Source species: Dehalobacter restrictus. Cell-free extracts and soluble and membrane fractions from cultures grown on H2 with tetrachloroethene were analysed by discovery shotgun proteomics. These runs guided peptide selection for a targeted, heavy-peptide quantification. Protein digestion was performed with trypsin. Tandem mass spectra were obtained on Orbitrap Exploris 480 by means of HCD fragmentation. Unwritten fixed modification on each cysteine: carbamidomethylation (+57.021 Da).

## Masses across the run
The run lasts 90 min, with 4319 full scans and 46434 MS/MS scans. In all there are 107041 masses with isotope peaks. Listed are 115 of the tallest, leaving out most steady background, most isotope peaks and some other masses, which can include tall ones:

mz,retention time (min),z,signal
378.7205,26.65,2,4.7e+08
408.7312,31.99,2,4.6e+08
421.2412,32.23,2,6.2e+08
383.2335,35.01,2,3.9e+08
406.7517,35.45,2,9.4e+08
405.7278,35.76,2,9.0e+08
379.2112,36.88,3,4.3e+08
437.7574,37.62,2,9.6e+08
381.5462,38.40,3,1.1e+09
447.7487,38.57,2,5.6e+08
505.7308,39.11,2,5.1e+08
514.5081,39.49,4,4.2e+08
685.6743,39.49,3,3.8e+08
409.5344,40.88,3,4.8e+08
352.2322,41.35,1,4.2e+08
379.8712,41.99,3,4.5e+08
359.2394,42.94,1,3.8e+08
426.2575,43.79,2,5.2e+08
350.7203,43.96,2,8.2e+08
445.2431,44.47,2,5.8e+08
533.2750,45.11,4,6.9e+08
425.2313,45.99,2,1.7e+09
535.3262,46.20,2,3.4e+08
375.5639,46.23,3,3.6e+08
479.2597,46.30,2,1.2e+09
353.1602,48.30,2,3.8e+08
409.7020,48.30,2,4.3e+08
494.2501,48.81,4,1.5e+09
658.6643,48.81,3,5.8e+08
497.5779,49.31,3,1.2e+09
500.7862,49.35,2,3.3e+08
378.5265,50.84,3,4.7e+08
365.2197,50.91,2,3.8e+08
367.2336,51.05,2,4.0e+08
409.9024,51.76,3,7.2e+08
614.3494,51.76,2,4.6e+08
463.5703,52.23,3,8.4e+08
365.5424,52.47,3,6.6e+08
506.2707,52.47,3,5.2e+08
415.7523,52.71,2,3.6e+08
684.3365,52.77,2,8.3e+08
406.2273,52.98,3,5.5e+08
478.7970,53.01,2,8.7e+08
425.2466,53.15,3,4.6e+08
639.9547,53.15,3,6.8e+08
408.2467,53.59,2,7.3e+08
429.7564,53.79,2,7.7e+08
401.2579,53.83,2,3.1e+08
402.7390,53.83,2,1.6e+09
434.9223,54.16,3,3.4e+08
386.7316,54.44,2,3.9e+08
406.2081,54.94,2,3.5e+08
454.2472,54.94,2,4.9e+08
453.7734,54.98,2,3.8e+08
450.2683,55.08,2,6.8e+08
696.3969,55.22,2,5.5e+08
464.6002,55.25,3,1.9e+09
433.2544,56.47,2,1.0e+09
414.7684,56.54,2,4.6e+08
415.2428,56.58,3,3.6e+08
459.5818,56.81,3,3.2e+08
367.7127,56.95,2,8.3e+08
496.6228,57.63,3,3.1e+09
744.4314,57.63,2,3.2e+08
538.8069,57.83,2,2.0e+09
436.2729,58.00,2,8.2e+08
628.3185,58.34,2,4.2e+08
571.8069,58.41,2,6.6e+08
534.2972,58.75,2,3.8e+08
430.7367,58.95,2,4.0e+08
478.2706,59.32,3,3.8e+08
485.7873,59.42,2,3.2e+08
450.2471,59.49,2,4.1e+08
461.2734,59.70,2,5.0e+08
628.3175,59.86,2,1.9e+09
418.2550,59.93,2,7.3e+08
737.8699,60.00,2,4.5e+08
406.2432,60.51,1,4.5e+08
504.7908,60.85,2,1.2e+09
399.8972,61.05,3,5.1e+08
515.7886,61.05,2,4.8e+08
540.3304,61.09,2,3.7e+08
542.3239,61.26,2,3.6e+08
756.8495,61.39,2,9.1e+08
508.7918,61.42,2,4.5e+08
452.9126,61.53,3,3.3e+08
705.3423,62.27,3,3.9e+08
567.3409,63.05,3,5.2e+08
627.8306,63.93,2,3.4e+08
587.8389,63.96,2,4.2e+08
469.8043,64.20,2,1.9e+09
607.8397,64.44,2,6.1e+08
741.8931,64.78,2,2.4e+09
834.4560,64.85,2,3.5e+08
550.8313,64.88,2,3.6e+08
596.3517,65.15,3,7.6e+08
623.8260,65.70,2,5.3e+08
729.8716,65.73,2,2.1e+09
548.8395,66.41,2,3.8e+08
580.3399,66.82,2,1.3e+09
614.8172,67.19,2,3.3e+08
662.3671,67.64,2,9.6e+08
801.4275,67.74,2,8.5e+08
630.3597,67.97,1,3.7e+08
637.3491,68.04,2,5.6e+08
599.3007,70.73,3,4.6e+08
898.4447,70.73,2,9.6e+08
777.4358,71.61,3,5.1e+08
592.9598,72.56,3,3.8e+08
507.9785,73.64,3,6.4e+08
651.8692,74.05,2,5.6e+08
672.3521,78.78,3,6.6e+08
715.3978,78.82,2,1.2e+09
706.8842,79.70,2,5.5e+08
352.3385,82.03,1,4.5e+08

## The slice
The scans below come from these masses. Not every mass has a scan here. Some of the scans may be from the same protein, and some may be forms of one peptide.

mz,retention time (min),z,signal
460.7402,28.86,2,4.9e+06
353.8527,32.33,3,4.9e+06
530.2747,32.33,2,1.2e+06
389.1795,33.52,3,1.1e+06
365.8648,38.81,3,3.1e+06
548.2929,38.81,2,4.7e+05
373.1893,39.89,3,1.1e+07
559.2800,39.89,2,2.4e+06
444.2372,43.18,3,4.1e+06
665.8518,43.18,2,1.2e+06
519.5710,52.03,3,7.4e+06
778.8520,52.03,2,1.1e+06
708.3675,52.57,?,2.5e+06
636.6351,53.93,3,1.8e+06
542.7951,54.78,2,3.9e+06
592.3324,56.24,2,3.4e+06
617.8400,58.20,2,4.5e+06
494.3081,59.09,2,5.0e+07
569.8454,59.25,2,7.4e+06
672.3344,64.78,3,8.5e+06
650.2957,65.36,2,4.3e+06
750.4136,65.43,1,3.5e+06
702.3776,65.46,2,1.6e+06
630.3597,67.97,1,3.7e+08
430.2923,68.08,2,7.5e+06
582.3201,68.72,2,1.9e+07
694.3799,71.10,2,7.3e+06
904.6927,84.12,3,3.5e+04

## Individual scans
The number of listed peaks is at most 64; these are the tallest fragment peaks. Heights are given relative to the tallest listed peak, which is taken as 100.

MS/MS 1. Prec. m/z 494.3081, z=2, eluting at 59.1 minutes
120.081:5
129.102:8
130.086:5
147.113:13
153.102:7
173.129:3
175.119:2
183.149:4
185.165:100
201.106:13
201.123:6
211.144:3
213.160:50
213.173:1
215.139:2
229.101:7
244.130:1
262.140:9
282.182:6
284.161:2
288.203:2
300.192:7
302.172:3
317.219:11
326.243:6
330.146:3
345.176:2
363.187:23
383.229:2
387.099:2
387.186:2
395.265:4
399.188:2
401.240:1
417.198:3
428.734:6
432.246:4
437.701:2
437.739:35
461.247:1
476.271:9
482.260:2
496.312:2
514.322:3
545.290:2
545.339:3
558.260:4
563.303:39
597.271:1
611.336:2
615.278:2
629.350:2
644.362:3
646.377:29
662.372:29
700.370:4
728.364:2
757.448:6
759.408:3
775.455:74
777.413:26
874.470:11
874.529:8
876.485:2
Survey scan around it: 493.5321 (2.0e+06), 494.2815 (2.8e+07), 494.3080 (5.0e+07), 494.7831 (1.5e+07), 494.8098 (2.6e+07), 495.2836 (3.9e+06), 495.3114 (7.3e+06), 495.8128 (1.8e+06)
Ion assignments: y1+ +K at 147.113; y2+ +D at 262.140; y3+ +T at 363.187; y4+ +L at 476.271; y5+ +S at 563.303; y6+ +V at 662.372; y7+ +L at 775.455; y8+ +V at 874.529; b2+ +IV at 213.160; b3+ +L at 326.243; y1-H2O+ at 129.102; y1-NH3+ at 130.086; y2-H2O+ at 244.130; y3-H2O+ at 345.176; y5-H2O+ at 545.290; y6-H2O+ at 644.362; y7-H2O+ at 757.448; a2+ at 185.165; internal SL-CO at 173.129; internal SL at 201.123; internal LT at 215.139; internal LVS-H2O at 282.182; internal SLT-H2O at 284.161; internal LVS at 300.192; internal SLT at 302.172; internal VSLT at 401.240; internal SLTD at 417.198
Best hit: IVLVSLTDK, probability 99%
From: HTH-type transcriptional regulator SarZ (GQ588_11940, A0A857DIY6)
Further peaks fit a co-eluting peptide: IPMTLDGLK, 2+, precursor 494.28. Ions: b2+ at 211.144; y3+ at 317.219; y4+ at 432.246; y6+ at 646.377; b7+ at 728.364; y7+ at 777.413; y8+ at 874.470

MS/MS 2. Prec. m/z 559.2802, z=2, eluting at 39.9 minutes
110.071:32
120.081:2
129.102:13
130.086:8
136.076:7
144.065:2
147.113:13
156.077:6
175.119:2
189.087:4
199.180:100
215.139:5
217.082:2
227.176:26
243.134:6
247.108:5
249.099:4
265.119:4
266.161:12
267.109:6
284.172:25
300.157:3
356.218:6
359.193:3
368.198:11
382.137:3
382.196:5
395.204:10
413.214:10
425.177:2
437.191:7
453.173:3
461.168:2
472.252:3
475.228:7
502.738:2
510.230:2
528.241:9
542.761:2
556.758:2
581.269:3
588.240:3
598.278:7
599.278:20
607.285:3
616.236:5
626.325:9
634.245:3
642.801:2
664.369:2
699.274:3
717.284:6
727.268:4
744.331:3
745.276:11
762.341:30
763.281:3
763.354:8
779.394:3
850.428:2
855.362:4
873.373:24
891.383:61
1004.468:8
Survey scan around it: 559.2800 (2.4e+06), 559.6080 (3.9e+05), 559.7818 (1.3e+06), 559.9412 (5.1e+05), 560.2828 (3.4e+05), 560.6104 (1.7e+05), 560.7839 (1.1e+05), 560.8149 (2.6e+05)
Ion assignments: y1+ +K at 147.113; y2+ +H at 284.172; y3+ +E at 413.214; y4+ +D at 528.241; y5+ +A at 599.278; y6+ +Y at 762.341; y7+ +E at 891.383; y8+ +I at 1004.468; y8++ at 502.738; b2+ +LI at 227.176; b3+ +E at 356.218; y1-H2O+ at 129.102; y1-NH3+ at 130.086; y2-H2O+ at 266.161; y3-H2O+ at 395.204; y4-H2O+ at 510.230; y5-H2O+ at 581.269; y6-H2O+ at 744.331; y7-H2O+ at 873.373; y7-H2O++ at 437.191; a2+ at 199.180; internal IE-CO at 215.139; internal IE at 243.134; internal EH-H2O at 249.099; internal EH at 267.109; internal DEH at 382.137; internal ADEH at 453.173; H immonium at 110.071; Y immonium at 136.076
Best hit: LIEYADEHK, probability 99%
From: Molybdenum cofactor biosynthesis protein (GQ588_12055, A0A857DLJ8)

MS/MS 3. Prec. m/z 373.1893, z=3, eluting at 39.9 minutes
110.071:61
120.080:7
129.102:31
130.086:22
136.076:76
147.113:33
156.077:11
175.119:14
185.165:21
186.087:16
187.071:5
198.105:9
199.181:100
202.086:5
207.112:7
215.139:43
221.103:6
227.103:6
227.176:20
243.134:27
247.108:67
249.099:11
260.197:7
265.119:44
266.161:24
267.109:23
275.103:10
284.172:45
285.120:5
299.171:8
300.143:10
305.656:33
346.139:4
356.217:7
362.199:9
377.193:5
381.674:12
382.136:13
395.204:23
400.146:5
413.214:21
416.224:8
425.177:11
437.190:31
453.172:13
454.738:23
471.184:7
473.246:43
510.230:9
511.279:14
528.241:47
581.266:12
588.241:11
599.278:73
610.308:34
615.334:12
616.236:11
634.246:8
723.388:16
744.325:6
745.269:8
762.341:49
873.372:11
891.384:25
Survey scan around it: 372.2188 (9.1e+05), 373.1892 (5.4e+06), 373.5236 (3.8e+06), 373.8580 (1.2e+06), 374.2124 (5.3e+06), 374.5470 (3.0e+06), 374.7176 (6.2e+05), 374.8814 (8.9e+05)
The same neutral mass as scan 2, at another charge and at about the same time. Recurring here: that scan's b3+, y1+, y2+, y3+, y4+, y5+, y6+ and y7+.
Ion assignments: y1+ +K at 147.113; y2+ +H at 284.172; y3+ +E at 413.214; y3++ at 207.112; y4+ +D at 528.241; y5+ +A at 599.278; y5++ at 300.143; y6+ +Y at 762.341; y6++ at 381.674; y7+ +E at 891.384; b2+ +LI at 227.176; b3+ +E at 356.217; y1-H2O+ at 129.102; y1-NH3+ at 130.086; y2-H2O+ at 266.161; y3-H2O+ at 395.204; y3-H2O++ at 198.105; y4-H2O+ at 510.230; y5-H2O+ at 581.266; y6-H2O+ at 744.325; y7-H2O+ at 873.372; y7-H2O++ at 437.190; a2+ at 199.181; internal AD at 187.071; internal IE-CO at 215.139; internal IE at 243.134; internal EH-H2O at 249.099; internal EH at 267.109; internal DEH at 382.136; internal ADEH at 453.172; H immonium at 110.071; Y immonium at 136.076
Best hit: LIEYADEHK, probability 99%
From: Molybdenum cofactor biosynthesis protein (GQ588_12055, A0A857DLJ8)

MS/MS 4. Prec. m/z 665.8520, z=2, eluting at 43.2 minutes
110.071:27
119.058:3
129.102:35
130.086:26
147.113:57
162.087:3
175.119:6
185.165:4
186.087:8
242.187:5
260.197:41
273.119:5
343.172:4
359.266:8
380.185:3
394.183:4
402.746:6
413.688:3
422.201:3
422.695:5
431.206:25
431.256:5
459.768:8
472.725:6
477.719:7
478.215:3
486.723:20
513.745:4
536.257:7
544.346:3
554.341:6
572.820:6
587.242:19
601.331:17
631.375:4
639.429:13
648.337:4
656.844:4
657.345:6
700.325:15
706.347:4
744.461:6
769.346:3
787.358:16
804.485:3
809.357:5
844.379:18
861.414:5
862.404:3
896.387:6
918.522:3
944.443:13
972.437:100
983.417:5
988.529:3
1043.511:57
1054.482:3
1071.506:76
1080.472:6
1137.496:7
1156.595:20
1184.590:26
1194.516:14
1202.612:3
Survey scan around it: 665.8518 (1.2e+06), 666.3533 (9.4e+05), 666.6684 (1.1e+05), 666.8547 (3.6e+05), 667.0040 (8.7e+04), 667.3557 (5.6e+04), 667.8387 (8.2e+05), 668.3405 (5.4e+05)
Ion assignments: y1+ +K at 147.113; y2+ +I at 260.197; y3+ +V at 359.266; y5+ +GQ at 544.346; y6+ +S at 631.375; y7+ +L at 744.461; y9+ +ED at 988.529; y10++ +R at 572.820; b3+ +GER at 343.172; b5+ +ED at 587.242; b6+ +L at 700.325; b7+ +S at 787.358; b7++ at 394.183; b8+ +G at 844.379; b8++ at 422.695; b9+ +Q at 972.437; b9++ at 486.723; b10+ +V at 1071.506; b10++ at 536.257; b11+ +I at 1184.590; y1-H2O+ at 129.102; y1-NH3+ at 130.086; y2-H2O+ at 242.187; b7-H2O+ at 769.346; b8-H2O++ at 413.688; b9-H2O++ at 477.719; b9-NH3++ at 478.215; b10-NH3+ at 1054.482; a9+ at 944.443; a10+ at 1043.511; a11+ at 1156.595; precursor-H2O++ at 656.844; precursor-NH3++ at 657.345; internal GQ at 186.087; internal SGQ at 273.119
Best hit: GEREDLSGQVIK, probability 99%
From: Molybdenum cofactor biosynthesis protein (GQ588_12055, A0A857DLJ8)

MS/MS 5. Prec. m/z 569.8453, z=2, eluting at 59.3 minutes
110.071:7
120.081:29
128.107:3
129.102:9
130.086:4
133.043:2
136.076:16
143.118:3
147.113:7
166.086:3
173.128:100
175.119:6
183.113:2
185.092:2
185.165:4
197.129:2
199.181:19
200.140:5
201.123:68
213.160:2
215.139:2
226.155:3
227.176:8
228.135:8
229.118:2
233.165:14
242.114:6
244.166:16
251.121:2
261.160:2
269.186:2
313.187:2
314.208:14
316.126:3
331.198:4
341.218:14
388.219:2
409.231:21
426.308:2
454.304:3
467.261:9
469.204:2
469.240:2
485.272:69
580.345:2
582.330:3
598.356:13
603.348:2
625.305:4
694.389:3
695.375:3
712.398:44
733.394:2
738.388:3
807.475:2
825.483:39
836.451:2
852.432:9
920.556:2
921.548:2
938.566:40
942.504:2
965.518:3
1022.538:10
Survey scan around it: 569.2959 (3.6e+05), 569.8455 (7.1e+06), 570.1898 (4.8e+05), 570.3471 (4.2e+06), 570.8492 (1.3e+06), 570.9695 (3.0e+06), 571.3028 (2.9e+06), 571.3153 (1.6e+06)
Ion assignments: y1+ +K at 147.113; y2+ +P at 244.166; y3+ +S at 331.198; y4+ +G at 388.219; y5+ +P at 485.272; y6+ +L at 598.356; y7+ +N at 712.398; y8+ +I at 825.483; y9+ +I at 938.566; b2+ +TV at 201.123; b3+ +I at 314.208; y1-H2O+ at 129.102; y1-NH3+ at 130.086; y2-H2O+ at 226.155; y3-H2O+ at 313.187; y5-H2O+ at 467.261; y6-H2O+ at 580.345; y7-H2O+ at 694.389; y7-NH3+ at 695.375; y8-H2O+ at 807.475; y9-H2O+ at 920.556; y9-NH3+ at 921.548; b2-H2O+ at 183.113; a2+ at 173.128; internal SP at 185.092; internal VI-CO at 185.165; internal II-CO at 199.181; internal IN-CO at 200.140; internal VI at 213.160; internal II at 227.176; internal IN at 228.135; internal PGS at 242.114; internal IIN at 341.218; internal IINL at 454.304
Best hit: TVIINLPGSPK, probability 99%
From: Molybdenum cofactor biosynthesis protein (GQ588_12055, A0A857DLJ8)

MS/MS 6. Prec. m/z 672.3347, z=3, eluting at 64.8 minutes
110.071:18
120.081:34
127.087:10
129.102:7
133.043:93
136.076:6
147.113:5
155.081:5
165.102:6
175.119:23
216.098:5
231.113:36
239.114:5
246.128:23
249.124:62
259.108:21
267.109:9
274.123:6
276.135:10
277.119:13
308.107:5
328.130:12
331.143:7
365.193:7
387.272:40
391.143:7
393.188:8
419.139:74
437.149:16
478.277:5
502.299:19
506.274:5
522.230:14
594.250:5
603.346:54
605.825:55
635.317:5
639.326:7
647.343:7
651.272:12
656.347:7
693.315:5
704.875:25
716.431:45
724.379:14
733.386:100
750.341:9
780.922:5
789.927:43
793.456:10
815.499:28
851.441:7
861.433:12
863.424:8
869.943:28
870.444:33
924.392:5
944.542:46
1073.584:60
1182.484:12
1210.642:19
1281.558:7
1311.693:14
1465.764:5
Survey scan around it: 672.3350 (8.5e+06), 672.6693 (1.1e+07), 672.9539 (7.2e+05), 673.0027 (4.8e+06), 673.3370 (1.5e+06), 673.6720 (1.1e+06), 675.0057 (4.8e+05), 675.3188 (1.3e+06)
Ion assignments: y1+ +R at 175.119; y3+ +LV at 387.272; y4+ +D at 502.299; y5+ +T at 603.346; y6+ +I at 716.431; y7+ +V at 815.499; y8+ +E at 944.542; y9+ +E at 1073.584; y10+ +H at 1210.642; y10++ at 605.825; y11+ +T at 1311.693; y11++ at 656.347; y12++ +P at 704.875; y13+ +G at 1465.764; y13++ at 733.386; y14++ +L at 789.927; y15++ +C at 869.943; b2+ +EF at 277.119; b3+ +C at 437.149; y11-H2O++ at 647.343; y13-H2O++ at 724.379; y14-H2O++ at 780.922; y15-NH3++ at 861.433; b2-H2O+ at 259.108; b3-H2O+ at 419.139; b10-H2O+ at 1182.484; b11-H2O+ at 1281.558; a2+ at 249.124; internal GP-CO at 127.087; internal GP at 155.081; internal TH at 239.114; internal CL-CO at 246.128; internal HE at 267.109; internal CL at 274.123; internal FC at 308.107; internal CLG at 331.143; internal GPTH at 393.188; internal PTHEE at 594.250; internal PTHEEV at 693.315; H immonium at 110.071; F immonium at 120.081; C(cam) immonium at 133.043; y15++ isotope at 870.444
Best hit: EFCLGPTHEEVITDLVR, probability 99%
From: Proline--tRNA ligase (proS, A0A857DHM5)

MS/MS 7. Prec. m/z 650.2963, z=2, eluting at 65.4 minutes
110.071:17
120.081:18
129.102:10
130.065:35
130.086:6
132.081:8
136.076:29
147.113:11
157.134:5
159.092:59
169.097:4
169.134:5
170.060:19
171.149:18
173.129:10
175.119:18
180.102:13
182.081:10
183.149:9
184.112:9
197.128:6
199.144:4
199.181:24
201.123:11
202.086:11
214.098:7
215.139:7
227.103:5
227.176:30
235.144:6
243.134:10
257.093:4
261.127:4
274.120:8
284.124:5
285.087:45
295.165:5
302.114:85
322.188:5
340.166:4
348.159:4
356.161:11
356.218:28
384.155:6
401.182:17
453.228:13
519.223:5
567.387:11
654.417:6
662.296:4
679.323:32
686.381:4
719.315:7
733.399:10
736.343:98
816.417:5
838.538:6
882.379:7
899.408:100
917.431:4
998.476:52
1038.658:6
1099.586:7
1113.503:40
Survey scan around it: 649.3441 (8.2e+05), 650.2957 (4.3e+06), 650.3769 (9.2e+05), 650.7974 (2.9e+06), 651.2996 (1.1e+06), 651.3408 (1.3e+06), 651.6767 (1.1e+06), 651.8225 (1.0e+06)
Ion assignments: y1+ +R at 175.119; y2+ +F at 322.188; y3+ +M at 453.228; y5+ +PE at 679.323; y5++ at 340.166; y6+ +G at 736.343; y7+ +Y at 899.408; y8+ +V at 998.476; y9+ +D at 1113.503; b2+ +WD at 302.114; b3+ +V at 401.182; y5-NH3+ at 662.296; y6-NH3+ at 719.315; y7-NH3+ at 882.379; a2+ at 274.120; internal PE at 227.103; internal GPE at 284.124; F immonium at 120.081; Y immonium at 136.076; W immonium at 159.092
Best hit: WDVYGPEMFR, probability 99%
From: Proline--tRNA ligase (proS, A0A857DHM5)

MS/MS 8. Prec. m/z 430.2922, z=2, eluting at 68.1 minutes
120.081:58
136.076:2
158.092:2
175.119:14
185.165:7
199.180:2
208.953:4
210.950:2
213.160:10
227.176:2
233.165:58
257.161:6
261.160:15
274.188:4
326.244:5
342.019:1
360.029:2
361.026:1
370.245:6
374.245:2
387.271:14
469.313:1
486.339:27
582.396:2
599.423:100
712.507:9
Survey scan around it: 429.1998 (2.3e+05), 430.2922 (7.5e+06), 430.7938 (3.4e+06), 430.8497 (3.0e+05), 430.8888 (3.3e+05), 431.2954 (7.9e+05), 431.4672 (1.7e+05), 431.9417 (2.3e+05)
Ion assignments: y1+ +R at 175.119; y2+ +V at 274.188; y3+ +L at 387.271; y4+ +V at 486.339; y5+ +L at 599.423; y6+ +I at 712.507; b2+ +FI at 261.160; b3+ +L at 374.245; y1-NH3+ at 158.092; y2-NH3+ at 257.161; y3-NH3+ at 370.245; y4-NH3+ at 469.313; y5-NH3+ at 582.396; a2+ at 233.165; internal LV-CO at 185.165; internal IL-CO at 199.180; internal LV at 213.160; internal IL at 227.176; internal ILV at 326.244; F immonium at 120.081
Best hit: FILVLVR, probability 99%
From: Proline--tRNA ligase (proS, A0A857DHM5)

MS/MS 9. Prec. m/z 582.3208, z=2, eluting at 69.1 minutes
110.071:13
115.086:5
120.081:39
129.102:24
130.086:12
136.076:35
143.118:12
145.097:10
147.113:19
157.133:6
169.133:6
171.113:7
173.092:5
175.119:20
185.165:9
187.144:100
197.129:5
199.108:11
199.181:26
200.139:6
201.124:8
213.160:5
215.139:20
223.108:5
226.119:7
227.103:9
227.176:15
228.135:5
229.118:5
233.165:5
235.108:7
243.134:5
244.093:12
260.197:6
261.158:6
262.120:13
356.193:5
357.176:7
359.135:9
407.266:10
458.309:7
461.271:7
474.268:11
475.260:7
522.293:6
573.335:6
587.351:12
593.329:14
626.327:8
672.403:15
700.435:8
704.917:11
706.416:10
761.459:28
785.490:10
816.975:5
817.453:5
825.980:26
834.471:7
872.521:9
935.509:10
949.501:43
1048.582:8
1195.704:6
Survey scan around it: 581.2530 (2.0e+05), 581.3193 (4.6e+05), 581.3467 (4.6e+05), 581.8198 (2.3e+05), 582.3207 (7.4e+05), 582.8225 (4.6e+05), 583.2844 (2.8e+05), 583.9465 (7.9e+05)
Ion assignments: y1+ +K at 147.113; y2+ +L at 260.197; y3+ +F at 407.266; y4+ +D at 522.293; y5+ +A at 593.329; y6+ +L at 706.416; y7+ +Q at 834.471; y8+ +D at 949.501; b2+ +TI at 215.139; y1-H2O+ at 129.102; y1-NH3+ at 130.086; y7-NH3+ at 817.453; b2-H2O+ at 197.129; a2+ at 187.144; internal IDQ at 357.176; F immonium at 120.081
Best hit: TIDQLADFLK, probability 99%
From: Proline--tRNA ligase (proS, A0A857DHM5)

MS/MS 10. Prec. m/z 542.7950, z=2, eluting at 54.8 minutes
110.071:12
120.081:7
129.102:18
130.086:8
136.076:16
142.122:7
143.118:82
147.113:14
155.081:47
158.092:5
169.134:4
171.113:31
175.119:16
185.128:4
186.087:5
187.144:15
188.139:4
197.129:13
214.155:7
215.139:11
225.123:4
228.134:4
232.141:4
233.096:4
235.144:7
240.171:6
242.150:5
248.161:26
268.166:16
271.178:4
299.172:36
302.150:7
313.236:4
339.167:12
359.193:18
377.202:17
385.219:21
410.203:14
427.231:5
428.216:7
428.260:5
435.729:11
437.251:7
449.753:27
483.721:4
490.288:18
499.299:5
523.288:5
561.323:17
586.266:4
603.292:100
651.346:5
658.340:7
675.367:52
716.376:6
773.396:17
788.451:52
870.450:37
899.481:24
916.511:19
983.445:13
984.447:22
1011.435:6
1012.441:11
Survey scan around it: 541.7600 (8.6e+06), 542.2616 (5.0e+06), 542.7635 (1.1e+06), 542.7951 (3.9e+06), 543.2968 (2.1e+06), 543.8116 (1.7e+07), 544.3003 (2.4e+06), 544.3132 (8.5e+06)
Ion assignments: y1+ +R at 175.119; y5+ at 603.292; y5++ at 302.150; y6+ +I at 716.376; y7+ +G at 773.396; y8+ +P at 870.450; y8++ at 435.729; b2+ +LT at 215.139; y1-NH3+ at 158.092; y5-NH3+ at 586.266; b2-H2O+ at 197.129; a2+ at 187.144; internal PGI at 268.166
Best hit: LTPGIPEAMR, probability 99%
From: Molybdenum cofactor biosynthesis protein (GQ588_12055, A0A857DLJ8)

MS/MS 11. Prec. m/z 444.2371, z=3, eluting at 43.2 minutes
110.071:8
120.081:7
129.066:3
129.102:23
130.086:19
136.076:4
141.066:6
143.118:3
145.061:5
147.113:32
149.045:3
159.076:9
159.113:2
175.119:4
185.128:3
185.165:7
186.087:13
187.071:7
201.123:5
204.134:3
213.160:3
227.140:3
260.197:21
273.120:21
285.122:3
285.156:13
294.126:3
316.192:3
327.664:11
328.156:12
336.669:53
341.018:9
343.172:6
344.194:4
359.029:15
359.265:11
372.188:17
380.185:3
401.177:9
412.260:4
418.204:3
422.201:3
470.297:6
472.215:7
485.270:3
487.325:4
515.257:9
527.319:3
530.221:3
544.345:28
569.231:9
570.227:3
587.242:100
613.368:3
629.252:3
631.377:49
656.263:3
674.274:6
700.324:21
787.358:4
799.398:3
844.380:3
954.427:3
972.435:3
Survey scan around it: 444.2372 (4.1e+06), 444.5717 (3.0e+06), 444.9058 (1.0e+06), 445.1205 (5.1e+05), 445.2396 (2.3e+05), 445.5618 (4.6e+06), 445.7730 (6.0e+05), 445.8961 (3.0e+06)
Same neutral mass as scan 4, in a different charge state and at about the same time. Shared peaks include scan 4's b7+, b8+, b9+, y1+, y2+, y3+, y5+ and y6+.
Ion assignments: y1+ +K at 147.113; y2+ +I at 260.197; y3+ +V at 359.265; y4+ +Q at 487.325; y5+ +G at 544.345; y6+ +S at 631.377; y6++ at 316.192; b2+ +GE at 187.071; b3+ +R at 343.172; b4+ +E at 472.215; b5+ +D at 587.242; b5++ at 294.126; b6+ +L at 700.324; b7+ +S at 787.358; b8+ +G at 844.380; b9+ +Q at 972.435; y1-H2O+ at 129.102; y1-NH3+ at 130.086; y4-NH3+ at 470.297; y5-NH3+ at 527.319; y6-H2O+ at 613.368; b5-H2O+ at 569.231; b5-H2O++ at 285.122; b9-H2O+ at 954.427; a2+ at 159.076; internal SG at 145.061; internal VI-CO at 185.165; internal GQ at 186.087; internal LS at 201.123; internal VI at 213.160; internal SGQ at 273.120; internal GQV at 285.156; internal SGQV at 372.188; internal RED at 401.177; internal ERED at 530.221
Best hit: GEREDLSGQVIK, probability 99%
From: Molybdenum cofactor biosynthesis protein (GQ588_12055, A0A857DLJ8)

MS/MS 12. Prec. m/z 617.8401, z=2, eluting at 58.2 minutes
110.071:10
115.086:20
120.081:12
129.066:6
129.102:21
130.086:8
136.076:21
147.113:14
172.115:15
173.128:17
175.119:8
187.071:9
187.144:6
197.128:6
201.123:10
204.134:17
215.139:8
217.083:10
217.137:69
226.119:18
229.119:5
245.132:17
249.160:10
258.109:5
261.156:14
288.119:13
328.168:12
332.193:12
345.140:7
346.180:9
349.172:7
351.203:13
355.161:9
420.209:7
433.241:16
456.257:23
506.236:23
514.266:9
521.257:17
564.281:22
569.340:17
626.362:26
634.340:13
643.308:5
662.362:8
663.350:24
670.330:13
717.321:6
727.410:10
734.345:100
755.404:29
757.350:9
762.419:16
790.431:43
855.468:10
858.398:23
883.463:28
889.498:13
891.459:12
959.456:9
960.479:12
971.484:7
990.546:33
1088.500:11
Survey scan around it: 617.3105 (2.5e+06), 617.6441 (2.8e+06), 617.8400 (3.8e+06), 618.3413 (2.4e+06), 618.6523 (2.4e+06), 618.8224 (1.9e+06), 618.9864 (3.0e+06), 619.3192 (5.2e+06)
Ion assignments: y1+ +K at 147.113; y3+ +SD at 349.172; y4+ +A at 420.209; y5+ +T at 521.257; y6+ +I at 634.340; y8+ +GV at 790.431; y9+ +V at 889.498; y10+ +T at 990.546; b2+ +MI at 245.132; b3+ +T at 346.180; y1-H2O+ at 129.102; y1-NH3+ at 130.086; b3-H2O+ at 328.168; a2+ at 217.137
Best hit: MITVGVITASDK, probability 99%
From: Molybdenum cofactor biosynthesis protein (GQ588_12055, A0A857DLJ8)
Further peaks fit a co-eluting peptide: RVAELGEQITNEYFGK, 3+, precursor 618.65. Ions: y2+ at 204.134; y3+ at 351.203; b4+ at 456.257; y4+ at 514.266; b5+ at 569.340; b6+ at 626.362; y5+ at 643.308; b7+ at 755.404; y6+ at 757.350; y7+ at 858.398; b8+ at 883.463; y8+ at 971.484

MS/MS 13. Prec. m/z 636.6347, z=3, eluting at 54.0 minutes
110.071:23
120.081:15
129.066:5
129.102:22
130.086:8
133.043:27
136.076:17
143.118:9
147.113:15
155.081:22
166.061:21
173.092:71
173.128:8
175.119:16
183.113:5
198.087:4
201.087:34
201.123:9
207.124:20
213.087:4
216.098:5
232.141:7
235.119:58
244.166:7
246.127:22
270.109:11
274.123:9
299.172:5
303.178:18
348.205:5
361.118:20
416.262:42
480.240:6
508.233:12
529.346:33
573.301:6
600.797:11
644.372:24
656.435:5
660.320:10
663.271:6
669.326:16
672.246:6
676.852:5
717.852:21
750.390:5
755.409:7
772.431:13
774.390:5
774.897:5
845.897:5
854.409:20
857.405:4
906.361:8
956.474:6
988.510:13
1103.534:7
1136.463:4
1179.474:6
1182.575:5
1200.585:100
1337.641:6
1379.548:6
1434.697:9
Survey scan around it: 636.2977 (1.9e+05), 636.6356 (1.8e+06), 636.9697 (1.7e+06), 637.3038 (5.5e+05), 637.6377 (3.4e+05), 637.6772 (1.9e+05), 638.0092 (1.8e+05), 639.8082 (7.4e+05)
Ion assignments: y1+ +R at 175.119; y2+ +G at 232.141; y3+ +A at 303.178; y4+ +L at 416.262; y5+ +I at 529.346; y6+ +D at 644.372; y7+ +Q at 772.431; y9+ +TD at 988.510; y10+ +D at 1103.534; y11+ +P at 1200.585; y11++ at 600.797; y12+ +H at 1337.641; y12++ at 669.326; y13+ +P at 1434.697; y13++ at 717.852; y14++ +L at 774.390; y15++ +C at 854.409; b2+ +AE at 201.087; b3+ +C at 361.118; b10+ at 1136.463; b12+ +QD at 1379.548; y7-NH3+ at 755.409; y11-H2O+ at 1182.575; y12-H2O++ at 660.320; y15-NH3++ at 845.897; a2+ at 173.092; internal AG at 129.066; internal PH-CO at 207.124; internal PD at 213.087; internal PH at 235.119; internal CL-CO at 246.127; internal CL at 274.123; internal LPH at 348.205; internal CLPH at 508.233; internal PHPDTD at 663.271; internal PDTDQD at 672.246; H immonium at 110.071; C(cam) immonium at 133.043; y14++ isotope at 774.897
Best hit: AECLPHPDTDQDILAGR, probability 99%
From: Proline--tRNA ligase (proS, A0A857DHM5)

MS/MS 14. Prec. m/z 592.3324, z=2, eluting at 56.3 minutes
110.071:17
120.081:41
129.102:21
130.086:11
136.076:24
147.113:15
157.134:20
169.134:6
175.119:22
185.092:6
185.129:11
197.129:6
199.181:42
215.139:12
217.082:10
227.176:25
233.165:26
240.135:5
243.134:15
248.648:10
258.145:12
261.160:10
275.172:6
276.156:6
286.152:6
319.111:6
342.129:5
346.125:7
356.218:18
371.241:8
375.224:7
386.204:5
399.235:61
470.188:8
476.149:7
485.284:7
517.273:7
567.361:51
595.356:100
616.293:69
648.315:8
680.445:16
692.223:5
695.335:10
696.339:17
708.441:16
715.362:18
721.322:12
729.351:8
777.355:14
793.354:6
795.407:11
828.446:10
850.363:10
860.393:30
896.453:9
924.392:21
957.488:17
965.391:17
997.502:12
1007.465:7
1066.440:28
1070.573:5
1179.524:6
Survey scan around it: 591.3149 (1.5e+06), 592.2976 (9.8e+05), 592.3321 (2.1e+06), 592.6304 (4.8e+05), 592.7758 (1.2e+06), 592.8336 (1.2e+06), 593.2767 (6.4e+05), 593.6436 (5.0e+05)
Ion assignments: y1+ +K at 147.113; y2+ +Q at 275.172; y5+ +PDE at 616.293; y6+ +V at 715.362; y7+ +I at 828.446; y8+ +E at 957.488; y9+ +L at 1070.573; b2+ +IL at 227.176; b3+ +E at 356.218; y1-H2O+ at 129.102; y1-NH3+ at 130.086; y2-NH3+ at 258.145; y3-H2O+ at 386.204; a2+ at 199.181; internal PDE at 342.129; internal PDEQ at 470.188
Best hit: ILEIVPDEQK, probability 99%
From: Molybdenum cofactor biosynthesis protein (GQ588_12055, A0A857DLJ8)

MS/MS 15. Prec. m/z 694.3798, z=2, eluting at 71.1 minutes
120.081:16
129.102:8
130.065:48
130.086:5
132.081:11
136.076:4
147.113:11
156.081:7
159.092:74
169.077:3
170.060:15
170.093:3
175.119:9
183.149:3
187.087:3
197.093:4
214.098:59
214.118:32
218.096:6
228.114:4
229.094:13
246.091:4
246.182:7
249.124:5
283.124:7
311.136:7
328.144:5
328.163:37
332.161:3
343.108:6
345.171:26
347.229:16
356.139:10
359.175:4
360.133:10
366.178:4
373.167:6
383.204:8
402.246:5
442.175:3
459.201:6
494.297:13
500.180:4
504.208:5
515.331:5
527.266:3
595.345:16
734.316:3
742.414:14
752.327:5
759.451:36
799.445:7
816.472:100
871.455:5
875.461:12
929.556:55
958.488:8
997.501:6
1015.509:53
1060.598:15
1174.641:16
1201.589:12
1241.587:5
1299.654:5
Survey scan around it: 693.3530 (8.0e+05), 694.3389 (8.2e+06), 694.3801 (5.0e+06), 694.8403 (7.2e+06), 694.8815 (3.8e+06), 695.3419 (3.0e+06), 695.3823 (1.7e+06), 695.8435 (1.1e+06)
Ion assignments: y1+ +R at 175.119; y3+ +NL at 402.246; y4+ +L at 515.331; y6+ +PF at 759.451; y7+ +G at 816.472; y8+ +L at 929.556; y9+ +M at 1060.598; y10+ +N at 1174.641; b2+ +VN at 214.118; b3+ +N at 328.163; b4+ +M at 459.201; y7-NH3+ at 799.445; b2-NH3+ at 197.093; b3-NH3+ at 311.136; b4-NH3+ at 442.175; internal NML at 359.175; internal NNM at 360.133; F immonium at 120.081
Best hit: VNNMLGPFLNLR, probability 99%
From: Proline--tRNA ligase (proS, A0A857DHM5)
Further peaks fit a co-eluting peptide: WWGSEFTFTVK, 2+, precursor 694.34. Ions: y1+ at 147.113; y2+ at 246.182; y3+ at 347.229; b2+ at 373.167; y4+ at 494.297; y5+ at 595.345; y6+ at 742.414; y7+ at 871.455; y8+ at 958.488; y9+ at 1015.509; y10+ at 1201.589

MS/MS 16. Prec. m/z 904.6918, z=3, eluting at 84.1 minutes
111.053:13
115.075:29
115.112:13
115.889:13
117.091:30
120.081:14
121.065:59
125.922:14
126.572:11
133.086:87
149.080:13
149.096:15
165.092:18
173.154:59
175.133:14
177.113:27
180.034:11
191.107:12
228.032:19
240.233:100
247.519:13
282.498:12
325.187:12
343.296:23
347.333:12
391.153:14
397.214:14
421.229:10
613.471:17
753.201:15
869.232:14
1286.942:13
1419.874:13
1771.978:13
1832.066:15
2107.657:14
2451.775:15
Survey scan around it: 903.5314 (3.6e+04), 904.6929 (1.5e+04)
Ion assignments: no ion series assigned
Best hit: unknown

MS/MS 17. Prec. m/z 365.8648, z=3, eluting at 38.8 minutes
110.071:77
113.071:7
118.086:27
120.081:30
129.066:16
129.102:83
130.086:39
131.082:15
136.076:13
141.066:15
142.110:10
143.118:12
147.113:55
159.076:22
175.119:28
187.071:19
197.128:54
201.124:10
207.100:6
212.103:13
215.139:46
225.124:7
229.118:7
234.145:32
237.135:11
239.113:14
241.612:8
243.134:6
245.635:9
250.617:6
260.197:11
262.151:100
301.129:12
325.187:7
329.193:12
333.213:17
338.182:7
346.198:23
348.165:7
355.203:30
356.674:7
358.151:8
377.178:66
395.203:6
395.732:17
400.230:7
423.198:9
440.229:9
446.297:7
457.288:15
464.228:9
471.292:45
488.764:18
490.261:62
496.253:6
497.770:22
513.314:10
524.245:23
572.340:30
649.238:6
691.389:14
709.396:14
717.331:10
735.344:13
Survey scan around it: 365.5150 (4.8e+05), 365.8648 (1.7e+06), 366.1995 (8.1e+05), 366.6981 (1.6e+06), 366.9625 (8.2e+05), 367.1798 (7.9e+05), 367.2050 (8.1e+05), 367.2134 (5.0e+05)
Ion assignments: y1+ +K at 147.113; y2+ +I at 260.197; y4+ +PN at 471.292; y5+ +T at 572.340; y6+ +H at 709.396; y6++ at 355.203; y9++ +GEV at 497.770; b2+ +TG at 159.076; b5+ +EVH at 524.245; y1-H2O+ at 129.102; y1-NH3+ at 130.086; y6-H2O+ at 691.389; y6-H2O++ at 346.198; y7-H2O++ at 395.732; y9-H2O++ at 488.764; b2-H2O+ at 141.066; a2+ at 131.082; a5+ at 496.253; internal PNI at 325.187; internal VHT at 338.182; internal GEVH at 423.198; H immonium at 110.071
Best hit: TGEVHTPNIK, probability 99%
From: Proline--tRNA ligase (proS, A0A857DHM5)
Further peaks fit a co-eluting peptide: YHGM(+15.99)SGIVSK, 3+, precursor 365.52. Ions: y2+ at 234.145; b2+ at 301.129; y3+ at 333.213; b3+ at 358.151; y4+ at 446.297; b6+ at 649.238

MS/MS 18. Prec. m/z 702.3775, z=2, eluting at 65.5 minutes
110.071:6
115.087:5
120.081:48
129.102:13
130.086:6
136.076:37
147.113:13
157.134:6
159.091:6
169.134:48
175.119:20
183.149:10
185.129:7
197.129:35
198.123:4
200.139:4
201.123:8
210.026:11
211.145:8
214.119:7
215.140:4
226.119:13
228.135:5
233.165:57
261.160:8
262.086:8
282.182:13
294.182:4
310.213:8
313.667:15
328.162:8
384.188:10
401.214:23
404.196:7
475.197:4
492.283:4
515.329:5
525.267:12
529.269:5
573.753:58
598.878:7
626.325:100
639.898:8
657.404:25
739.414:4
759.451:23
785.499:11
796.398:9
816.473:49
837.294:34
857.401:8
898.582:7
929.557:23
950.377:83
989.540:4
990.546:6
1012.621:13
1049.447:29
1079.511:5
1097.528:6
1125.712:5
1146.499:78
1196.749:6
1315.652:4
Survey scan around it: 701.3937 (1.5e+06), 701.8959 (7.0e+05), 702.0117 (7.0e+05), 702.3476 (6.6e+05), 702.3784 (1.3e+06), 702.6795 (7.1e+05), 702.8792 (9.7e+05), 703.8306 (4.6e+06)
Against scan 15, the neutral mass is about 16.00 Da heavier. Recurring here: that scan's b2+, b3+, y1+, y4+, y6+, y7+ and y8+. Shifted by that mass: that scan's b4+ to 475.197.
Ion assignments: y1+ +R at 175.119; y4+ +LNL at 515.329; y6+ +PF at 759.451; y7+ +G at 816.473; y8+ +L at 929.557; b2+ +VN at 214.119; b3+ +N at 328.162; b4+ +M(+15.99) at 475.197; F immonium at 120.081
Best hit: VNNM(+15.99)LGPFLNLR, probability 99%
From: Proline--tRNA ligase (proS, A0A857DHM5)

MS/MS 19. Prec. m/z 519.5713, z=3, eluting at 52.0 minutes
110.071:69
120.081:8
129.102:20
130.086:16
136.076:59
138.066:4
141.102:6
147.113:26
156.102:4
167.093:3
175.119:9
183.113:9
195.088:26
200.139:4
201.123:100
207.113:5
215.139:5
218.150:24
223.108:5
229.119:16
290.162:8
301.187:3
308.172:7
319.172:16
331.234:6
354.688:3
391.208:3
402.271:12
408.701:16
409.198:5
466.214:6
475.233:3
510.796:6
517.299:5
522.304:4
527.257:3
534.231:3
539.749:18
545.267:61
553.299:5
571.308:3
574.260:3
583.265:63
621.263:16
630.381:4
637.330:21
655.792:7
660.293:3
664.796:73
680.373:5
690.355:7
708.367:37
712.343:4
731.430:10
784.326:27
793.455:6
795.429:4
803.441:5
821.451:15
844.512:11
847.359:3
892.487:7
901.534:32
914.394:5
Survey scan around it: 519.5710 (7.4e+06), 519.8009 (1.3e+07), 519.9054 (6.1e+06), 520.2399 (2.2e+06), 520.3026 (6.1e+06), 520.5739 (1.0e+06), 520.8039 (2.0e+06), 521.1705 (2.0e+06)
Ion assignments: y1+ +R at 175.119; y3+ +GS at 319.172; y5+ +PE at 545.267; y6+ +D at 660.293; y7++ +R at 408.701; y8++ +D at 466.214; y9++ +F at 539.749; y10++ +S at 583.265; y11++ +Y at 664.796; b2+ +DL at 229.119; y5-H2O+ at 527.257; y8-NH3+ at 914.394; y10-H2O++ at 574.260; y11-H2O++ at 655.792; a2+ at 201.123; internal FDRD at 534.231; F immonium at 120.081; Y immonium at 136.076
Best hit: DLYSFDRDPEGSR, probability 99%
From: Proline--tRNA ligase (proS, A0A857DHM5)
Further peaks fit a co-eluting peptide: HGLTIDALAK, 2+, precursor 519.80. Ions: y1+ at 147.113; b2+ at 195.088; y2+ at 218.150; b3+ at 308.172; y3+ at 331.234; y4+ at 402.271; y5+ at 517.299; b5+ at 522.304; y6+ at 630.381; b6+ at 637.330; b7+ at 708.367; y7+ at 731.430; b8+ at 821.451; y8+ at 844.512; b9+ at 892.487; y9+ at 901.534

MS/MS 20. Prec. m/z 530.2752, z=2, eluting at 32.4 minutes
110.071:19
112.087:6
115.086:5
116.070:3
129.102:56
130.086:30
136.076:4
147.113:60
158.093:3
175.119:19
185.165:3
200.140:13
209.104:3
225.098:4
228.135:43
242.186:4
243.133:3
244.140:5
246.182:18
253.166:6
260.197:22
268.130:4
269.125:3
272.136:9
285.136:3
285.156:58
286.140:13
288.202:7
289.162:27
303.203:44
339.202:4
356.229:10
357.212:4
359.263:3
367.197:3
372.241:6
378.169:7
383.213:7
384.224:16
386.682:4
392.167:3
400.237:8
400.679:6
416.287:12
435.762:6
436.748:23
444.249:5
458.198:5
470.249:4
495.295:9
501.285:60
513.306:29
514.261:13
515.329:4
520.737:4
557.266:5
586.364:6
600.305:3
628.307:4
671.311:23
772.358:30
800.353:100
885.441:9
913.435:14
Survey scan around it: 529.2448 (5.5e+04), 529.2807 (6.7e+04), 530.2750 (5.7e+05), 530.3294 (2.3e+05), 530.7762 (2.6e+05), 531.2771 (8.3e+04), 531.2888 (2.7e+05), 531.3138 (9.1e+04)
Ion assignments: y1+ +K at 147.113; y2+ +I at 260.197; y7++ at 444.249; b4+ at 458.198; b5+ +V at 557.266; b6+ +N at 671.311; b7+ +E at 800.353; b7++ at 400.679; b8+ +I at 913.435; y1-H2O+ at 129.102; y1-NH3+ at 130.086; y2-H2O+ at 242.186; b7-NH3++ at 392.167; a7+ at 772.358; a8+ at 885.441; R-NH3 immonium at 112.087
Best hit: GDREVNEIK, probability 99%
From: Proline--tRNA ligase (proS, A0A857DHM5)

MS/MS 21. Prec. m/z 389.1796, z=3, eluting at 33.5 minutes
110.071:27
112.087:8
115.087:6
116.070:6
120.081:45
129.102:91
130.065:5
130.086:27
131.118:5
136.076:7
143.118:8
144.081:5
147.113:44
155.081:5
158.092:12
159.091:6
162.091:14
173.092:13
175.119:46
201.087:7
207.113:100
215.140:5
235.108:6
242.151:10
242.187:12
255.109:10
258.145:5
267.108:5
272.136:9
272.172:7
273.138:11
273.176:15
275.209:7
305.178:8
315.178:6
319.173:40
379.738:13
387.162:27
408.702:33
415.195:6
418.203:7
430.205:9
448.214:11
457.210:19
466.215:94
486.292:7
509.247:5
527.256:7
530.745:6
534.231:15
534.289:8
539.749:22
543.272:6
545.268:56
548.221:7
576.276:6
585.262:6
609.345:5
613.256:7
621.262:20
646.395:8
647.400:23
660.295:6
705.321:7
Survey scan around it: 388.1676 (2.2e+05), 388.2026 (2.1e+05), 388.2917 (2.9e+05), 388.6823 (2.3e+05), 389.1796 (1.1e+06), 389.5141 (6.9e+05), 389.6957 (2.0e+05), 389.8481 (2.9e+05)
Against scan 19, this peptide measures about 391.18 Da lighter. The peaks in common include scan 19's y1+, y3+, y5+, y6+, y7++, y8++ and y9++.
Ion assignments: y1+ +R at 175.119; y3+ +GS at 319.173; y4+ +E at 448.214; y5+ +P at 545.268; y5++ at 273.138; y6+ +D at 660.295; y7++ +R at 408.702; y8++ +D at 466.215; y9++ +F at 539.749; b2+ +SF at 235.108; b5+ +DRD at 621.262; y1-NH3+ at 158.092; y4-H2O+ at 430.205; y5-H2O+ at 527.256; y8-H2O++ at 457.210; y9-H2O++ at 530.745; a2+ at 207.113; internal DR at 272.136; internal DRD at 387.162; internal FDRD at 534.231; R-NH3 immonium at 112.087; F immonium at 120.081
Best hit: SFDRDPEGSR, probability 99%
From: Proline--tRNA ligase (proS, A0A857DHM5)

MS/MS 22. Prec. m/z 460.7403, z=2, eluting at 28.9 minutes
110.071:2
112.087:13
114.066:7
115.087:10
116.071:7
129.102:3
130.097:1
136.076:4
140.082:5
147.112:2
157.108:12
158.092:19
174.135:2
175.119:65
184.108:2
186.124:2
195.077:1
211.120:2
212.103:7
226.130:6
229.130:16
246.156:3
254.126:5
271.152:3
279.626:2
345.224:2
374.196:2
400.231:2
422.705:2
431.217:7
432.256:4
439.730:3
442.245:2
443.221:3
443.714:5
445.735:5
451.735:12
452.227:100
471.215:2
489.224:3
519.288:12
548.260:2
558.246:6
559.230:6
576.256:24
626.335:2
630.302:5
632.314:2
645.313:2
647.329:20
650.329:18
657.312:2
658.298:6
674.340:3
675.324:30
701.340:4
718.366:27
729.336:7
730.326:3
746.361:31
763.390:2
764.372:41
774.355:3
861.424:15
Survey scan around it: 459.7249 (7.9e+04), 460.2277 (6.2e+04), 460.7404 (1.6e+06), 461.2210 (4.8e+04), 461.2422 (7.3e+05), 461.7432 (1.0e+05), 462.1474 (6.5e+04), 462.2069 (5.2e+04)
Ion assignments: y1+ +R at 175.119; y2+ +A at 246.156; y3+ +V at 345.224; y4+ +S at 432.256; y5+ +S at 519.288; y6+ +M at 650.329; y7+ +N at 764.372; b2+ +RN at 271.152; b4+ +MS at 489.224; b5+ +S at 576.256; b6+ +V at 675.324; b7+ +A at 746.361; y1-H2O+ at 157.108; y1-NH3+ at 158.092; y2-NH3+ at 229.130; y6-H2O+ at 632.314; b2-NH3+ at 254.126; b4-H2O+ at 471.215; b5-H2O+ at 558.246; b5-NH3+ at 559.230; b5-H2O++ at 279.626; b6-H2O+ at 657.312; b6-NH3+ at 658.298; b7-NH3+ at 729.336; a3+ at 374.196; a5+ at 548.260; a6+ at 647.329; a7+ at 718.366; precursor-H2O++ at 451.735; precursor-NH3++ at 452.227; R-NH3 immonium at 112.087
Best hit: RNMSSVAR, probability 99%
From: HTH-type transcriptional regulator SarZ (GQ588_11940, A0A857DIY6)

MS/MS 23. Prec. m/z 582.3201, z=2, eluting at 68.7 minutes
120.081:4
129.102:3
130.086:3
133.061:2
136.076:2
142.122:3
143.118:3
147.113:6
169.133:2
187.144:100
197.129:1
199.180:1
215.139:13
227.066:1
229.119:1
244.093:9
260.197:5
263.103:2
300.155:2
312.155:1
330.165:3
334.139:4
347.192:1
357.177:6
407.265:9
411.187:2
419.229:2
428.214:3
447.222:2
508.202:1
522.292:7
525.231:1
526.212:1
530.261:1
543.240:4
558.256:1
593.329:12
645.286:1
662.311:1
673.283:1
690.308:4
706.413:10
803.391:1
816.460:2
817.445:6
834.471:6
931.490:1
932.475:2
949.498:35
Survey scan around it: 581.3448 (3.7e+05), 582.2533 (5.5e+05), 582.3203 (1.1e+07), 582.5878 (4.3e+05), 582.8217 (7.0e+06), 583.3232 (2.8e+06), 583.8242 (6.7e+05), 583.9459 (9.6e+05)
Same precursor as scan 9 and at about the same time. The peaks in common include that scan's y1+, y2+, y3+, y4+, y5+, y6+, y7+ and y8+.
Ion assignments: y1+ +K at 147.113; y2+ +L at 260.197; y3+ +F at 407.265; y4+ +D at 522.292; y5+ +A at 593.329; y6+ +L at 706.413; y7+ +Q at 834.471; y8+ +D at 949.498; b2+ +TI at 215.139; b3+ +D at 330.165; y1-H2O+ at 129.102; y1-NH3+ at 130.086; y7-H2O+ at 816.460; y7-NH3+ at 817.445; y8-H2O+ at 931.490; y8-NH3+ at 932.475; b2-H2O+ at 197.129; b3-H2O+ at 312.155; a2+ at 187.144; internal ID at 229.119; internal DQ at 244.093; internal DF at 263.103; internal LAD at 300.155; internal ADF at 334.139; internal IDQ at 357.177; internal DQLA at 428.214; internal LADF at 447.222; F immonium at 120.081
Best hit: TIDQLADFLK, probability 99%
From: Proline--tRNA ligase (proS, A0A857DHM5)

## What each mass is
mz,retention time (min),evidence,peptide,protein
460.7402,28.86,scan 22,RNMSSVAR,HTH-type transcriptional regulator SarZ (A0A857DIY6)
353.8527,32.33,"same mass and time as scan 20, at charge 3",GDREVNEIK,proS
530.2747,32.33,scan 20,GDREVNEIK,proS
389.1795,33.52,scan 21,SFDRDPEGSR,proS
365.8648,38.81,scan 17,TGEVHTPNIK,proS
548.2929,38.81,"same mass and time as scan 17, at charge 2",TGEVHTPNIK,proS
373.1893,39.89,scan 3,LIEYADEHK,Molybdenum cofactor biosynthesis protein (A0A857DLJ8)
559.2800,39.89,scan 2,LIEYADEHK,Molybdenum cofactor biosynthesis protein (A0A857DLJ8)
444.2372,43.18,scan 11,GEREDLSGQVIK,Molybdenum cofactor biosynthesis protein (A0A857DLJ8)
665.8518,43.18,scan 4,GEREDLSGQVIK,Molybdenum cofactor biosynthesis protein (A0A857DLJ8)
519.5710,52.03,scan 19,DLYSFDRDPEGSR,proS
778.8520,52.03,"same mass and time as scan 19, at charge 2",DLYSFDRDPEGSR,proS
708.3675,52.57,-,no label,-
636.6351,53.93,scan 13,AECLPHPDTDQDILAGR,proS
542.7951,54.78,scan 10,LTPGIPEAMR,Molybdenum cofactor biosynthesis protein (A0A857DLJ8)
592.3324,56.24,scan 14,ILEIVPDEQK,Molybdenum cofactor biosynthesis protein (A0A857DLJ8)
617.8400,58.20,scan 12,MITVGVITASDK,Molybdenum cofactor biosynthesis protein (A0A857DLJ8)
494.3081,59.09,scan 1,IVLVSLTDK,HTH-type transcriptional regulator SarZ (A0A857DIY6)
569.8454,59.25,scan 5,TVIINLPGSPK,Molybdenum cofactor biosynthesis protein (A0A857DLJ8)
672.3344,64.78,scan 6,EFCLGPTHEEVITDLVR,proS
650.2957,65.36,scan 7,WDVYGPEMFR,proS
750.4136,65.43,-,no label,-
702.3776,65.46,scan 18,VNNM(+15.99)LGPFLNLR,proS
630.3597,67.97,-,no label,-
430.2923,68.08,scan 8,FILVLVR,proS
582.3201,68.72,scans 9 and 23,TIDQLADFLK,proS
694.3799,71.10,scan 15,VNNMLGPFLNLR,proS
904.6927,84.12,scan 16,no label,-

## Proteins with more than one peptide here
- Scans 1 and 22: 2 peptides of HTH-type transcriptional regulator SarZ (GQ588_11940, A0A857DIY6). These scans cover residues 51-58 and 91-99 of its 152 residues.
- Scans 2, 3, 4, 5, 10, 11, 12 and 14: 6 peptides of Molybdenum cofactor biosynthesis protein (GQ588_12055, A0A857DLJ8). These scans cover residues 1-12, 16-27, 39-48, 54-62, 91-100 and 123-133 of its 165 residues.
- Scans 6, 7, 8, 9, 13, 15, 17, 18, 19, 20, 21 and 23: 10 peptides of Proline--tRNA ligase (proS, A0A857DHM5). These scans cover residues 86-95, 103-119, 159-171, 237-273 and 291-318 of its 574 residues.